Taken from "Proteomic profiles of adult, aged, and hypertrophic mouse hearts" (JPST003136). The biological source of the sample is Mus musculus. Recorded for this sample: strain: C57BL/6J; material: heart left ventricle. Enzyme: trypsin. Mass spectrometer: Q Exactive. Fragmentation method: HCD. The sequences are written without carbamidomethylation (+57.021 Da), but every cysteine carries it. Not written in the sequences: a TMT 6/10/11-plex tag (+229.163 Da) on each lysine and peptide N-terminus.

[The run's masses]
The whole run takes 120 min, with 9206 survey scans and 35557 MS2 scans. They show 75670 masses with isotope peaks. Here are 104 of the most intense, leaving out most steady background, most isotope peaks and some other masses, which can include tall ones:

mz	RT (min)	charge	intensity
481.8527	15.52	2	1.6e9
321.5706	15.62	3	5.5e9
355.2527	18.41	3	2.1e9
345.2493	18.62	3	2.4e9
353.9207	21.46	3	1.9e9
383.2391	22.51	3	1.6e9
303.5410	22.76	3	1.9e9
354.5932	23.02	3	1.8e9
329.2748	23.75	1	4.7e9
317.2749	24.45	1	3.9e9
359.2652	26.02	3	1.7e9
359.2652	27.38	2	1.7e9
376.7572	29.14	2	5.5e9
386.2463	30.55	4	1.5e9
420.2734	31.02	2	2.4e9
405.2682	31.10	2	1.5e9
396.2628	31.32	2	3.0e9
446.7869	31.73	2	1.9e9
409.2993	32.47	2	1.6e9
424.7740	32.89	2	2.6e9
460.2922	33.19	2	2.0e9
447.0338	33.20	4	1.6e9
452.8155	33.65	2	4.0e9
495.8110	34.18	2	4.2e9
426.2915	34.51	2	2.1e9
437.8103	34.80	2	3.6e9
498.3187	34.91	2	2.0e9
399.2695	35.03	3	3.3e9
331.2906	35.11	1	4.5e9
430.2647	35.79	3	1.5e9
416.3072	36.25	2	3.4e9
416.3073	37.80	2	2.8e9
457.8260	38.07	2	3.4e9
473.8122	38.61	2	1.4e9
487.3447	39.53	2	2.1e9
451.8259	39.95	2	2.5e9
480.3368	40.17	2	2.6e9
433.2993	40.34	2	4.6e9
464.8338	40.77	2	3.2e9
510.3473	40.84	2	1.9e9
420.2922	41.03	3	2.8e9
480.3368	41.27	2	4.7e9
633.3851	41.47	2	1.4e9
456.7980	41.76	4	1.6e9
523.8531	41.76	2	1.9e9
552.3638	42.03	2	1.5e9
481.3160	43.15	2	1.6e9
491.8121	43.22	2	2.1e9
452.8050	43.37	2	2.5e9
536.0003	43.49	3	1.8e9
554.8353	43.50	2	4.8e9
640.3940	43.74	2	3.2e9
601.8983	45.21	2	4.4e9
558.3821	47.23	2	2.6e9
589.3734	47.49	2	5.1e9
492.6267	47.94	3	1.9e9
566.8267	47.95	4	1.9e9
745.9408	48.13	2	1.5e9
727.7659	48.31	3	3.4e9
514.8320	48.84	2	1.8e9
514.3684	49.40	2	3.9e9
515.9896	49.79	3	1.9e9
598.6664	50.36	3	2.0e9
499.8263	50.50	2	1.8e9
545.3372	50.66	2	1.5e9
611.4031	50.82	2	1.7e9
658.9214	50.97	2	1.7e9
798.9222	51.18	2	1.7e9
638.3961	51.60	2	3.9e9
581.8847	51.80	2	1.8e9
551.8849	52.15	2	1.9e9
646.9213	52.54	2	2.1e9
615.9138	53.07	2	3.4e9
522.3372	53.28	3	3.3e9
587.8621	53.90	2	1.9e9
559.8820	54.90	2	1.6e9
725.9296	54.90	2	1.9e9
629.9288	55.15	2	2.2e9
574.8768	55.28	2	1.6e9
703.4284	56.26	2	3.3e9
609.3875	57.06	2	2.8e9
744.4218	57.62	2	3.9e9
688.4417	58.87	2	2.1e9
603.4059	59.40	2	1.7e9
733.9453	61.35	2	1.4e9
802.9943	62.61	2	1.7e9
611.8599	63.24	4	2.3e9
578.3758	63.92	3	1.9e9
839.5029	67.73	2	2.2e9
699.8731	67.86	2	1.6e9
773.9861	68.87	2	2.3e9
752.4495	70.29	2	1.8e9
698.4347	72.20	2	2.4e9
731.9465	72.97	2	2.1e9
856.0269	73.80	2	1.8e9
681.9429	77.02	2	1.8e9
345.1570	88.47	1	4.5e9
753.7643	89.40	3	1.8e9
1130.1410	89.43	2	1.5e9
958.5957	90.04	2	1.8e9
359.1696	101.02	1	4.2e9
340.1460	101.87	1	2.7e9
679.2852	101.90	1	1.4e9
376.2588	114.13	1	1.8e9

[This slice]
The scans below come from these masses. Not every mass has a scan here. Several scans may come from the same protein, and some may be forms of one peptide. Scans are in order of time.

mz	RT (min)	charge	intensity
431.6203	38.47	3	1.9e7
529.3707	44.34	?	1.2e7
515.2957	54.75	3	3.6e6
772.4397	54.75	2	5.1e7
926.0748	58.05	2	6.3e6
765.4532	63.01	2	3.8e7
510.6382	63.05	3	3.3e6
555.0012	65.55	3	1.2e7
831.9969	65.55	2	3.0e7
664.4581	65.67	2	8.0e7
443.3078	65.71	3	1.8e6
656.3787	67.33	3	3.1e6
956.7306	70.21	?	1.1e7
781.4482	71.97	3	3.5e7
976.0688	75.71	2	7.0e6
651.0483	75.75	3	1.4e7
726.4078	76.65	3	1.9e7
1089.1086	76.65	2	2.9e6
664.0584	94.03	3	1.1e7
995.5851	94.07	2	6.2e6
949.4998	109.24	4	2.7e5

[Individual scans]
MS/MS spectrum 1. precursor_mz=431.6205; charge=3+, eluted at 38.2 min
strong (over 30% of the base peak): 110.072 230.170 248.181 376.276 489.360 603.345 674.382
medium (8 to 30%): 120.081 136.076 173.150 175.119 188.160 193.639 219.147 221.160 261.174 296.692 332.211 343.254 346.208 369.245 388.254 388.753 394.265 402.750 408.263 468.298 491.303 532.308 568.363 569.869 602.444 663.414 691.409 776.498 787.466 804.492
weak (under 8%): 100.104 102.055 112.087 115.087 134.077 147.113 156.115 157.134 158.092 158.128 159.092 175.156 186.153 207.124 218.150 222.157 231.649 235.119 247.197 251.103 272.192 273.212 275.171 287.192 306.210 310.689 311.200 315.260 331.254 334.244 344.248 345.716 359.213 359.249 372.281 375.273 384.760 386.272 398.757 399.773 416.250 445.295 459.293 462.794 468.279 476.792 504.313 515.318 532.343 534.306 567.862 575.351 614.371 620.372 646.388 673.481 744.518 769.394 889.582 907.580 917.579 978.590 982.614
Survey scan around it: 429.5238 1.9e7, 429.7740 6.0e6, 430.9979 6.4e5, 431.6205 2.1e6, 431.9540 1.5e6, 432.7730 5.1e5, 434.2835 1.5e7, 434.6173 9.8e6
Peaks accounted for: 376.276 y1 +K, 489.360 y2 +L, 602.444 y3 +L, 673.481 y4 +A, 744.518 y5 +A, 907.580 y6 +Y, 386.272 b1 +R, 193.639 b1++, 275.171 b2++ +Y, 620.372 b3 +A, 310.689 b3++, 691.409 b4 +A, 346.208 b4++, 804.492 b5 +L, 402.750 b5++, 917.579 b6 +L, 459.293 b6++, 359.249 y1-NH3, 532.308 b2-NH3, 603.345 b3-NH3, 674.382 b4-NH3, 787.466 b5-NH3, 663.414 a4, 776.498 a5, 889.582 a6, 112.087 imm R-NH3, 136.076 imm Y, 230.170 cleaved tag
Leading candidate: RYAALLK
P(correct): 99%
Alternatives: none close

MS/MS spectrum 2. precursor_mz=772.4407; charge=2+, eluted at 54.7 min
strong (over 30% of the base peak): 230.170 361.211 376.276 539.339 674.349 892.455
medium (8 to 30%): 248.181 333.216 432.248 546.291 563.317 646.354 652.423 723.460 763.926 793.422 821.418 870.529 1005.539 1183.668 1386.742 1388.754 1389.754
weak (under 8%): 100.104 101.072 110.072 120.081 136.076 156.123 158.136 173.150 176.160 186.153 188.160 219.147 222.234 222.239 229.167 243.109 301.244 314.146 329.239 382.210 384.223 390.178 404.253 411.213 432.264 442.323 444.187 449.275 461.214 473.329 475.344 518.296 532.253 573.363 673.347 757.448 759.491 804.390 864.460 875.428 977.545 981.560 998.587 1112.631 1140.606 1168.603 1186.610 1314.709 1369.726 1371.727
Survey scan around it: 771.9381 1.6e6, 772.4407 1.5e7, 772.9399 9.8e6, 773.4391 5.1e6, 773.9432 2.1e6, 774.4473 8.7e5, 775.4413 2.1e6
Peaks accounted for: 376.276 y1 +K, 539.339 y2 +Y, 652.423 y3 +L, 723.460 y4 +A, 870.529 y5 +F, 998.587 y6 +Q, 1112.631 y7 +N, 1183.668 y8 +A, 361.211 b1 +M, 432.248 b2 +A, 546.291 b3 +N, 674.349 b4 +Q, 821.418 b5 +F, 892.455 b6 +A, 1005.539 b7 +L, 1168.603 b8 +Y, 981.560 y6-NH3, 804.390 b5-NH3, 875.428 b6-NH3, 333.216 a1, 404.253 a2, 518.296 a3, 646.354 a4, 793.422 a5, 864.460 a6, 977.545 a7, 1140.606 a8, 763.926 precursor-NH3++, 243.109 internal NQ, 314.146 internal ANQ, 390.178 internal NQF, 461.214 internal ANQF, 101.072 imm Q, 120.081 imm F, 136.076 imm Y, 230.170 cleaved tag
Leading candidate: MANQFALYK
P(correct): 99%
Alternatives: none close

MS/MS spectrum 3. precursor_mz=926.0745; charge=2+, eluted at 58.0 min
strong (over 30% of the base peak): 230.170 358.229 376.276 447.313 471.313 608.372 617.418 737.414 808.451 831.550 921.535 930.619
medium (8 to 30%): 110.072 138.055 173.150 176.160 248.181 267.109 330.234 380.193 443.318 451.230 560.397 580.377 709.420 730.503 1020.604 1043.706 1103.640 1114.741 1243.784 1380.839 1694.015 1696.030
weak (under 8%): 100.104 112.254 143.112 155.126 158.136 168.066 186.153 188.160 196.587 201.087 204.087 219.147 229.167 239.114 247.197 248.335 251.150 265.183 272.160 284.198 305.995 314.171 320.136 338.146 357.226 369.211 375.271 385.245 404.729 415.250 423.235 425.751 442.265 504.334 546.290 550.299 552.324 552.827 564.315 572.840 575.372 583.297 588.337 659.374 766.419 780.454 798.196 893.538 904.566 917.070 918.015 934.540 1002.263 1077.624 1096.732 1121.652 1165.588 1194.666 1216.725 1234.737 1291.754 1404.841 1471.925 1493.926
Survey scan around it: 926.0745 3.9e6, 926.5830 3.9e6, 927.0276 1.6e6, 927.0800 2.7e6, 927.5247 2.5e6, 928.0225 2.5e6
Peaks accounted for: 376.276 y1 +K, 447.313 y2 +A, 560.397 y3 +L, 617.418 y4 +G, 730.503 y5 +L, 831.550 y6 +T, 930.619 y7 +V, 1043.706 y8 +I, 1114.741 y9 +A, 1243.784 y10 +E, 1380.839 y11 +H, 1493.926 y12 +L, 358.229 b1 +Q, 471.313 b2 +L, 608.372 b3 +H, 737.414 b4 +E, 808.451 b5 +A, 921.535 b6 +I, 1020.604 b7 +V, 1121.652 b8 +T, 1234.737 b9 +L, 1291.754 b10 +G, 1404.841 b11 +L, 1096.732 y9-H2O, 1103.640 b8-H2O, 552.324 b8-H2O++, 1216.725 b9-H2O, 330.234 a1, 443.318 a2, 580.377 a3, 709.420 a4, 780.454 a5, 893.538 a6, 917.070 precursor-H2O++, 201.087 internal EA, 239.114 internal HE-CO, 251.150 internal LH, 267.109 internal HE, 272.160 internal TLG, 284.198 internal AIV, 314.171 internal EAI, 320.136 internal HEA-H2O, 338.146 internal HEA, 380.193 internal LHE, 385.245 internal AIVT, 451.230 internal LHEA, 110.072 imm H, 230.170 cleaved tag, 552.827 b8-H2O++ 13C
Leading candidate: QLHEAIVTLGLAK
P(correct): 99%
Alternatives: none close

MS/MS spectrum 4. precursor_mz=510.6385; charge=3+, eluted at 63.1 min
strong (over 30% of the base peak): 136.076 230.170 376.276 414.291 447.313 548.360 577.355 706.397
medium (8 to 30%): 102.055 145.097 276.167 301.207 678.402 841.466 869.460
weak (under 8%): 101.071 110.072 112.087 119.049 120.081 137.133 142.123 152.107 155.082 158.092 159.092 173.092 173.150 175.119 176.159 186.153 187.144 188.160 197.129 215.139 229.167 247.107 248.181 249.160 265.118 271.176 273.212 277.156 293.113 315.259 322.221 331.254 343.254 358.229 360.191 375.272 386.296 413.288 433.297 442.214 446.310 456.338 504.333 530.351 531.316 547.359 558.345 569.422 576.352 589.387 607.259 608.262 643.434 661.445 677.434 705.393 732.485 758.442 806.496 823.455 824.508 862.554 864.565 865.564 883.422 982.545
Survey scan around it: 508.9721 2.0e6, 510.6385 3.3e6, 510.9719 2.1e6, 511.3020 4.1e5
Peaks accounted for: 376.276 y1 +K, 447.313 y2 +A, 548.360 y3 +T, 661.445 y4 +L, 824.508 y5 +Y, 301.207 b1 +A, 414.291 b2 +L, 577.355 b3 +Y, 706.397 b4 +E, 869.460 b5 +Y, 982.545 b6 +L, 530.351 y3-H2O, 643.434 y4-H2O, 322.221 y4-H2O++, 806.496 y5-H2O, 273.212 a1, 386.296 a2, 678.402 a4, 841.466 a5, 145.097 internal TA-CO, 155.082 internal TA-H2O, 173.092 internal TA, 187.144 internal LT-CO, 197.129 internal LT-H2O, 215.139 internal LT, 249.160 internal LY-CO, 265.118 internal YE-CO, 277.156 internal LY, 293.113 internal YE, 102.055 imm E, 136.076 imm Y, 230.170 cleaved tag
Leading candidate: ALYEYLTAK
P(correct): 99%
Alternatives: none close

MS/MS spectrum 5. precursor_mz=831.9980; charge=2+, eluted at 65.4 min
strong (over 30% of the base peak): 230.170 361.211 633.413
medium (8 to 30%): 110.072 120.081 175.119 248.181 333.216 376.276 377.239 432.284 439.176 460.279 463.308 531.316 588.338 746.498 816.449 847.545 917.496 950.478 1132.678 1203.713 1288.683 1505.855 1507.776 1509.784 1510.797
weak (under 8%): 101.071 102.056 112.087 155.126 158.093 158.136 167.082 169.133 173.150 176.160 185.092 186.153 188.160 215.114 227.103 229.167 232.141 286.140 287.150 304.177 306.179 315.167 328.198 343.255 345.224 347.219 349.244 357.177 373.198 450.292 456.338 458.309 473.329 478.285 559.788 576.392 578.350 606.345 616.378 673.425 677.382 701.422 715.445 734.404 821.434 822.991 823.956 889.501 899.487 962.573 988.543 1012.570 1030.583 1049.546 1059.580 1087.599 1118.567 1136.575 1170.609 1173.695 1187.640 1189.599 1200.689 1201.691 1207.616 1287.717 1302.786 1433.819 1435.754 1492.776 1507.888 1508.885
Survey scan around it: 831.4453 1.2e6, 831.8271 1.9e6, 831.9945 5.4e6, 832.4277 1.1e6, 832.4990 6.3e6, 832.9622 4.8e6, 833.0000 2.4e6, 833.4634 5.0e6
Peaks accounted for: 376.276 y1 +K, 463.308 y2 +S, 576.392 y3 +L, 633.413 y4 +G, 746.498 y5 +I, 847.545 y6 +T, 962.573 y7 +D, 1132.678 y9 +GL, 1203.713 y10 +A, 1302.786 y11 +V, 361.211 b1 +M, 460.279 b2 +V, 531.316 b3 +A, 588.338 b4 +G, 701.422 b5 +L, 816.449 b6 +D, 917.496 b7 +T, 1030.583 b8 +I, 1087.599 b9 +G, 1200.689 b10 +L, 1287.717 b11 +S, 899.487 b7-H2O, 1012.570 b8-H2O, 333.216 a1, 432.284 a2, 673.425 a5, 889.501 a7, 822.991 precursor-H2O++, 286.140 internal GLD, 357.177 internal AGLD, 230.170 cleaved tag
Leading candidate: MVAGLDTIGLSK
P(correct): 99%
Alternatives: none close

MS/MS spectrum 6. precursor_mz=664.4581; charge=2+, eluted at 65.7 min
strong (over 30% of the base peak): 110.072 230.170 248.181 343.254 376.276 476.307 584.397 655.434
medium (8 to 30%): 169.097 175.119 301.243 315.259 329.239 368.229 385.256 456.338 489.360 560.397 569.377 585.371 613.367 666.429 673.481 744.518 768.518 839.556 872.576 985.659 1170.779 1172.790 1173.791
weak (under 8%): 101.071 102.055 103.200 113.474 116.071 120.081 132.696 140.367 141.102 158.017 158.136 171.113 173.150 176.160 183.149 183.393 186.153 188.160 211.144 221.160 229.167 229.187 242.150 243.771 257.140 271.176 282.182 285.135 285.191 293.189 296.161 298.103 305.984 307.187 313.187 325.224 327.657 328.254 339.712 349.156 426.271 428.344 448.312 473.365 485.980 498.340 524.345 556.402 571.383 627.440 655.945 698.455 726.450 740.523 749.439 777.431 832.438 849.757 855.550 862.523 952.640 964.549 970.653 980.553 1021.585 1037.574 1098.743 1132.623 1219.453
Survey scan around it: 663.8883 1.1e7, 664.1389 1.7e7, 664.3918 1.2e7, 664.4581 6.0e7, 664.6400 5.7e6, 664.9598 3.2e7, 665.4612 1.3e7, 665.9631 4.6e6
Peaks accounted for: 376.276 y1 +K, 489.360 y2 +L, 560.397 y3 +A, 673.481 y4 +L, 744.518 y5 +A, 872.576 y6 +Q, 985.659 y7 +I, 343.254 b1 +L, 456.338 b2 +I, 584.397 b3 +Q, 655.434 b4 +A, 768.518 b5 +L, 839.556 b6 +A, 952.640 b7 +L, 855.550 y6-NH3, 315.259 a1, 428.344 a2, 556.402 a3, 627.440 a4, 740.523 a5, 655.945 precursor-NH3++, 242.150 internal IQ, 313.187 internal IQA, 426.271 internal IQAL, 101.071 imm Q, 230.170 cleaved tag
Leading candidate: LIQALALK
P(correct): 99%
Alternatives: none close

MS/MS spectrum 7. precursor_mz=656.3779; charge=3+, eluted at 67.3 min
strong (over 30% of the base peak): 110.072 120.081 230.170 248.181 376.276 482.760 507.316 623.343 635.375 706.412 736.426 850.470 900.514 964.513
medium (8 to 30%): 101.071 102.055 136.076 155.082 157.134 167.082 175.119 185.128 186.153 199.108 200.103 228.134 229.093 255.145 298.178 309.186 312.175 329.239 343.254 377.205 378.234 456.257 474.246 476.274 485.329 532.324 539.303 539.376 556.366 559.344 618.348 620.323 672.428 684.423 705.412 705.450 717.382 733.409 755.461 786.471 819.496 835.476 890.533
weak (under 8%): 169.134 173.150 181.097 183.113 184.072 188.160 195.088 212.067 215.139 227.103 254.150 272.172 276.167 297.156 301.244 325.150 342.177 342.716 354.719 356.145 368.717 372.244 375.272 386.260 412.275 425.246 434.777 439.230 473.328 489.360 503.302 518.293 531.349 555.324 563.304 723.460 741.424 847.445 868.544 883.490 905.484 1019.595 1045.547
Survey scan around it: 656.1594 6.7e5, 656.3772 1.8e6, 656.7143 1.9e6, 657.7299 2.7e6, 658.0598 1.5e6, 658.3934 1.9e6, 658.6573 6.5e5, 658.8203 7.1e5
Peaks accounted for: 376.276 y1 +K, 507.316 y2 +M, 635.375 y3 +Q, 706.412 y4 +A, 819.496 y5 +L, 890.533 y6 +A, 377.205 b1 +M(+15.99), 476.274 b2 +V, 623.343 b3 +F, 736.426 b4 +I, 850.470 b5 +N, 964.513 b6 +N, 618.348 y3-NH3, 412.275 b2-CH4SO, 559.344 b3-CH4SO, 672.428 b4-CH4SO, 786.471 b5-CH4SO, 900.514 b6-CH4SO, 342.177 internal INN, 101.071 imm Q, 120.081 imm F, 230.170 cleaved tag
Leading candidate: M(+15.99)VFINNIALAQMK
P(correct): 99%
Alternatives: none close

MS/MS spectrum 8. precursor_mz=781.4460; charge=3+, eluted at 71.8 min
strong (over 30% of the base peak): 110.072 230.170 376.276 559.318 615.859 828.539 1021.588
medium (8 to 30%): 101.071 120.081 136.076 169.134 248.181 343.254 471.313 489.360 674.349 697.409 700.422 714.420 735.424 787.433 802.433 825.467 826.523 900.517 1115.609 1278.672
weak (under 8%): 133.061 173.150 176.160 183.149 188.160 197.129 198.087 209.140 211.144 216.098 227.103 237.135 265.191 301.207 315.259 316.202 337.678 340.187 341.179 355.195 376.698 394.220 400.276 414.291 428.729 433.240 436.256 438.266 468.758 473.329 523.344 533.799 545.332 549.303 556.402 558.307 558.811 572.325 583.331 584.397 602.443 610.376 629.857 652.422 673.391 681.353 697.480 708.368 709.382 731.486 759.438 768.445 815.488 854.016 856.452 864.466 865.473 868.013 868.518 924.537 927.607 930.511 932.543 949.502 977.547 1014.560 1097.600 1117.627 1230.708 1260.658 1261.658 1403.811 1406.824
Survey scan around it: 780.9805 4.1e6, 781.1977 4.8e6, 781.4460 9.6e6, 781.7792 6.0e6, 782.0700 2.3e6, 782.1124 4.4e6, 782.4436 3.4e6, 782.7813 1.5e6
Peaks accounted for: 376.276 y1 +K, 489.360 y2 +I, 602.443 y3 +L, 731.486 y4 +E, 828.539 y5 +P, 927.607 y6 +V, 400.276 b2 +GI, 674.349 b4 +CN, 787.433 b5 +L, 900.517 b6 +L, 1014.560 b7 +N, 1115.609 b8 +T, 1278.672 b9 +Y, 708.368 b10++ +H, 1097.600 b8-H2O, 1260.658 b9-H2O, 759.438 a5, 340.187 internal PEL, 110.072 imm H, 136.076 imm Y, 230.170 cleaved tag, 1261.658 b9-H2O 13C
Leading candidate: GICNLLNTYHVPELIK
P(correct): 98%
Alternatives: none close
Probable second peptide in the scan: LQLLEPFDK (2+, m/z 780.98): 471.313 b2, 584.397 b3, 697.480 b4, 735.424 y4, 826.523 b5, 864.466 y5, 977.547 y6

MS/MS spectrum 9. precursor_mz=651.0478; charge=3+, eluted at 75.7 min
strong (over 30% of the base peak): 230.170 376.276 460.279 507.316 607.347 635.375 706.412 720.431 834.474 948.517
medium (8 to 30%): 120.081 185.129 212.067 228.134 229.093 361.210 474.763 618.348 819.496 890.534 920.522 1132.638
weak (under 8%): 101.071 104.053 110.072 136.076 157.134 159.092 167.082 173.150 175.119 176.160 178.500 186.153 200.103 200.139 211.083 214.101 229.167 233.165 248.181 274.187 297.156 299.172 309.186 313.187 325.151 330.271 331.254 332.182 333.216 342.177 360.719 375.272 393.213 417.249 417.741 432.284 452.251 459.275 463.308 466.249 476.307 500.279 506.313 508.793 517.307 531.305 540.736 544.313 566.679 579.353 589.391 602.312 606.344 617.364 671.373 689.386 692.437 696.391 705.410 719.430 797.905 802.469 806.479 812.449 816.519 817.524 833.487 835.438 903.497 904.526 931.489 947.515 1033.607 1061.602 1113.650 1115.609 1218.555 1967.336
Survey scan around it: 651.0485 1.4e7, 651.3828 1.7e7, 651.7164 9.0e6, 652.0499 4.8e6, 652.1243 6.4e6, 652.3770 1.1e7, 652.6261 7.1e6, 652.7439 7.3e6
Compared with scan 7, this peptide measures about 15.99 Da lighter. The peaks in common include that scan's y1, y2, y3, y4, y5 and y6. Moved by the same mass: that scan's b1 to 361.210, b2 to 460.279, b3 to 607.347, b4 to 720.431, b5 to 834.474.
Peaks accounted for: 376.276 y1 +K, 507.316 y2 +M, 635.375 y3 +Q, 706.412 y4 +A, 819.496 y5 +L, 890.534 y6 +A, 361.210 b1 +M, 460.279 b2 +V, 607.347 b3 +F, 720.431 b4 +I, 834.474 b5 +N, 948.517 b6 +N, 1061.602 b7 +I, 1132.638 b8 +A, 617.364 y3-H2O, 618.348 y3-NH3, 689.386 y4-NH3, 802.469 y5-NH3, 931.489 b6-NH3, 1115.609 b8-NH3, 333.216 a1, 432.284 a2, 579.353 a3, 692.437 a4, 806.479 a5, 920.522 a6, 1033.607 a7, 157.134 internal IA-CO, 185.129 internal IA, 200.103 internal AQ, 200.139 internal IN-CO, 228.134 internal IN, 229.093 internal NN, 299.172 internal NIA, 313.187 internal LAQ, 342.177 internal INN, 101.071 imm Q, 104.053 imm M, 120.081 imm F, 230.170 cleaved tag
Leading candidate: MVFINNIALAQMK
P(correct): 99%
Alternatives: none close

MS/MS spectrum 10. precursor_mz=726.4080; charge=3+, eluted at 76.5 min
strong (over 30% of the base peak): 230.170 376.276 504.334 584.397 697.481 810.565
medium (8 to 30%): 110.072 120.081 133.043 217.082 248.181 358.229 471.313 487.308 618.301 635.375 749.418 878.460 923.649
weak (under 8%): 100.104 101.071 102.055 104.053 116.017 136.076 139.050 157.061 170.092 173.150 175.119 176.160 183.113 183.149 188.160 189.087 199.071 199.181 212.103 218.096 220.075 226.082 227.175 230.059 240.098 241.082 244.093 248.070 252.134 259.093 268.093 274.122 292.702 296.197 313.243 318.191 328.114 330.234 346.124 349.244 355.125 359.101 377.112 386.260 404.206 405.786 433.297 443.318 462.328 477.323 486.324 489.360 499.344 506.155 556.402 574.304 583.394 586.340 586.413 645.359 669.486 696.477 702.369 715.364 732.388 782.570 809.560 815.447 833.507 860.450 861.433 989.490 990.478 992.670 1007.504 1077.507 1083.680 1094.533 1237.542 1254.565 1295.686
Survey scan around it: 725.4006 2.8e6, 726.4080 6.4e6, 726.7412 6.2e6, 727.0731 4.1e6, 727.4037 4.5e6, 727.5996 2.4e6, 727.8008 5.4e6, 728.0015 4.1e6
Peaks accounted for: 376.276 y1 +K, 504.334 y2 +Q, 635.375 y3 +M, 318.191 y3++, 749.418 y4 +N, 878.460 y5 +E, 1007.504 y6 +E, 1094.533 y7 +S, 1254.565 y8 +C, 358.229 b1 +Q, 471.313 b2 +L, 584.397 b3 +L, 697.481 b4 +L, 810.565 b5 +L, 923.649 b6 +L, 1083.680 b7 +C, 486.324 y2-H2O, 487.308 y2-NH3, 732.388 y4-NH3, 860.450 y5-H2O, 861.433 y5-NH3, 989.490 y6-H2O, 990.478 y6-NH3, 1077.507 y7-NH3, 1237.542 y8-NH3, 330.234 a1, 443.318 a2, 556.402 a3, 669.486 a4, 782.570 a5, 189.087 internal SE-CO, 199.071 internal SE-H2O, 199.181 internal LL-CO, 217.082 internal SE, 220.075 internal CS-CO, 226.082 internal EN-H2O, 227.175 internal LL, 230.059 internal CS-H2O, 241.082 internal EE-H2O, 244.093 internal EN, 248.070 internal CS, 259.093 internal EE, 274.122 internal LC, 328.114 internal SEE-H2O, 346.124 internal SEE, 359.101 internal CSE-H2O, 377.112 internal CSE, 506.155 internal CSEE, 101.071 imm Q, 102.055 imm E, 104.053 imm M, 133.043 imm C(cam), 230.170 cleaved tag
Leading candidate: QLLLLLCSEENMQK
P(correct): 99%
Alternatives: none close

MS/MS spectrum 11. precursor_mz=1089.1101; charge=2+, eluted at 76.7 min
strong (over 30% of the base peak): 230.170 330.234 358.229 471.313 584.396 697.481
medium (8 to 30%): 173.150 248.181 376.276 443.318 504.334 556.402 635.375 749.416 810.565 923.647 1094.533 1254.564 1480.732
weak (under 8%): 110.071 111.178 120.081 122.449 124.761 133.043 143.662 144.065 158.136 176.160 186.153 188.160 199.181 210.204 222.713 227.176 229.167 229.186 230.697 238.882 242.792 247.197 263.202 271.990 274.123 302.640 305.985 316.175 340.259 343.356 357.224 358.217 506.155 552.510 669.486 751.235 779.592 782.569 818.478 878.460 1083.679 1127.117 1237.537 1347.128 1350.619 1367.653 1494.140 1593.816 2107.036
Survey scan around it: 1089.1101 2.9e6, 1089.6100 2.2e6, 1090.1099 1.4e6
The same neutral mass as scan 10, in a different charge state and at about the same time. Recurring here: that scan's b7, y1, y2, y3, y4, y5, y7 and y8.
Peaks accounted for: 376.276 y1 +K, 504.334 y2 +Q, 635.375 y3 +M, 749.416 y4 +N, 878.460 y5 +E, 1094.533 y7 +SE, 1254.564 y8 +C, 1367.653 y9 +L, 1480.732 y10 +L, 1593.816 y11 +L, 358.229 b1 +Q, 471.313 b2 +L, 584.396 b3 +L, 697.481 b4 +L, 810.565 b5 +L, 923.647 b6 +L, 1083.679 b7 +C, 1237.537 y8-NH3, 1350.619 y9-NH3, 330.234 a1, 443.318 a2, 556.402 a3, 669.486 a4, 782.569 a5, 199.181 internal LL-CO, 227.176 internal LL, 274.123 internal LC, 340.259 internal LLL, 506.155 internal CSEE, 133.043 imm C(cam), 230.170 cleaved tag
Leading candidate: QLLLLLCSEENMQK
P(correct): 99%
Alternatives: none close

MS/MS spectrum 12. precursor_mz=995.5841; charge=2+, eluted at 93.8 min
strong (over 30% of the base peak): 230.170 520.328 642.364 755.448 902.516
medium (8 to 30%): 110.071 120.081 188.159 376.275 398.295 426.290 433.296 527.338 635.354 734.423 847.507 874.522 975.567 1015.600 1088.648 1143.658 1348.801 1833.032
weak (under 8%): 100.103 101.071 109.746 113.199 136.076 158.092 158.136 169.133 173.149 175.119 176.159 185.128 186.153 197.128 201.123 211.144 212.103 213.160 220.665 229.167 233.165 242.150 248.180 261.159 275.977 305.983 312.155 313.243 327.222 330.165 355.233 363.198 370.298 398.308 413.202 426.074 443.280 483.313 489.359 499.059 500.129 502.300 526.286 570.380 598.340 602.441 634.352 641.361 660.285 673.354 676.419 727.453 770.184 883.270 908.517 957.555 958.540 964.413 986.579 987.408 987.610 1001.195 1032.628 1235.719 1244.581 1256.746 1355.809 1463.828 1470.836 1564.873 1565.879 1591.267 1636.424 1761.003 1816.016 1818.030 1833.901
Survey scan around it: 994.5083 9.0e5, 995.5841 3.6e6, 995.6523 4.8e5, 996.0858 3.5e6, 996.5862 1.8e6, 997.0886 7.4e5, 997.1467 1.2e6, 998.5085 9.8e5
Peaks accounted for: 376.275 y1 +K, 433.296 y2 +G, 520.328 y3 +S, 635.354 y4 +D, 734.423 y5 +V, 847.507 y6 +L, 975.567 y7 +Q, 1088.648 y8 +L, 1235.719 y9 +F, 1348.801 y10 +L, 1463.828 y11 +D, 1564.873 y12 +T, 327.222 b1 +P, 426.290 b2 +V, 527.338 b3 +T, 642.364 b4 +D, 755.448 b5 +L, 902.516 b6 +F, 1015.600 b7 +L, 1143.658 b8 +Q, 1256.746 b9 +L, 1355.809 b10 +V, 1470.836 b11 +D, 957.555 y7-H2O, 958.540 y7-NH3, 398.295 a2, 727.453 a5, 874.522 a6, 987.610 a7, 986.579 precursor-H2O++, 201.123 internal VT, 213.160 internal LV, 233.165 internal LF-CO, 242.150 internal LQ, 261.159 internal LF, 312.155 internal TDL-H2O, 330.165 internal TDL, 355.233 internal LQL, 502.300 internal LFLQ, 101.071 imm Q, 120.081 imm F, 230.170 cleaved tag, 1565.879 y12 13C
Leading candidate: PVTDLFLQLVDSGK
P(correct): 99%
Alternatives: none close

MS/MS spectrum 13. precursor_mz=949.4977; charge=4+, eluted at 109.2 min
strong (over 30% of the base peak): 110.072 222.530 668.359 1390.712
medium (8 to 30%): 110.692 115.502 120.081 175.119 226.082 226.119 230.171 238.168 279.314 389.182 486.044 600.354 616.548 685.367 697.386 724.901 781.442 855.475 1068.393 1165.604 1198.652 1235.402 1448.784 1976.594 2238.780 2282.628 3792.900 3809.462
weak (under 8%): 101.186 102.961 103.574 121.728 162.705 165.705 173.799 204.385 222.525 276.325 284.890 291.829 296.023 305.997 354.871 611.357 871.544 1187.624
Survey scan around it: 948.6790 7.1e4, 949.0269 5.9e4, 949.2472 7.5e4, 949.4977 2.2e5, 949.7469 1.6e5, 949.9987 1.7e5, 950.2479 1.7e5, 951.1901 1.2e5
Peaks accounted for: 175.119 y1 +R, 685.367 y5, 855.475 y7 +GL, 1165.604 y9 +YF, 1390.712 y11 +PQ, 600.354 b4, 1198.652 b9, 668.359 b10++ +H, 1448.784 b11 +L, 724.901 b11++, 781.442 b12++ +L, 389.182 internal PQY, 110.072 imm H, 120.081 imm F, 230.171 cleaved tag
Leading candidate: LDAAIENIEHLLASENQAIEPQYFGLSYLFR selected as M+1
P(correct): 80%
Alternatives: LDAAIENIEHLLASEN(+0.98)QAIEPQYFGLSYLFR 5%
Either deamidation, or the instrument picked a heavier isotope.

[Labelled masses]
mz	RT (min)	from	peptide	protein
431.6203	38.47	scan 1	RYAALLK	Lrpprc
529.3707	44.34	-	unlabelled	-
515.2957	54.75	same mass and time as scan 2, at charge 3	MANQFALYK	Lrpprc
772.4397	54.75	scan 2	MANQFALYK	Lrpprc
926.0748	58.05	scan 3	QLHEAIVTLGLAK	Lrpprc
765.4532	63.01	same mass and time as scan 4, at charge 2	ALYEYLTAK	Lrpprc
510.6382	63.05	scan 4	ALYEYLTAK	Lrpprc
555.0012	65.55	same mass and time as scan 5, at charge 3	MVAGLDTIGLSK	Lrpprc
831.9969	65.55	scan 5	MVAGLDTIGLSK	Lrpprc
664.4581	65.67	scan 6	LIQALALK	Lrpprc
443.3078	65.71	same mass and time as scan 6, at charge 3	LIQALALK	Lrpprc
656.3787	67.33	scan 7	M(+15.99)VFINNIALAQMK	Lrpprc
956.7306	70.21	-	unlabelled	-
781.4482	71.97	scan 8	GICNLLNTYHVPELIK	Lrpprc
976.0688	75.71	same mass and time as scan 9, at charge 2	MVFINNIALAQMK	Lrpprc
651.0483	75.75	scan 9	MVFINNIALAQMK	Lrpprc
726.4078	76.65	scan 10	QLLLLLCSEENMQK	Lrpprc
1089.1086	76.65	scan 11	QLLLLLCSEENMQK	Lrpprc
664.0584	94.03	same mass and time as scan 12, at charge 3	PVTDLFLQLVDSGK	Lrpprc
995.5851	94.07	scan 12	PVTDLFLQLVDSGK	Lrpprc
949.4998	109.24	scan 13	LDAAIENIEHLLASENQAIEPQYFGLSYLFR selected as M+1 (uncertain)	Lrpprc

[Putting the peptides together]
- Scans 1, 2, 3, 4, 5, 6, 7, 8, 9, 10, 11, 12 and 13: 11 peptides of Leucine-rich PPR motif-containing protein, mitochondrial (Lrpprc, Q6PB66). These scans cover residues 624-639, 683-696, 806-818, 1144-1151, 1163-1187, 1191-1221, 1242-1264, 1337-1345 and 1356-1362 of its 1392 residues.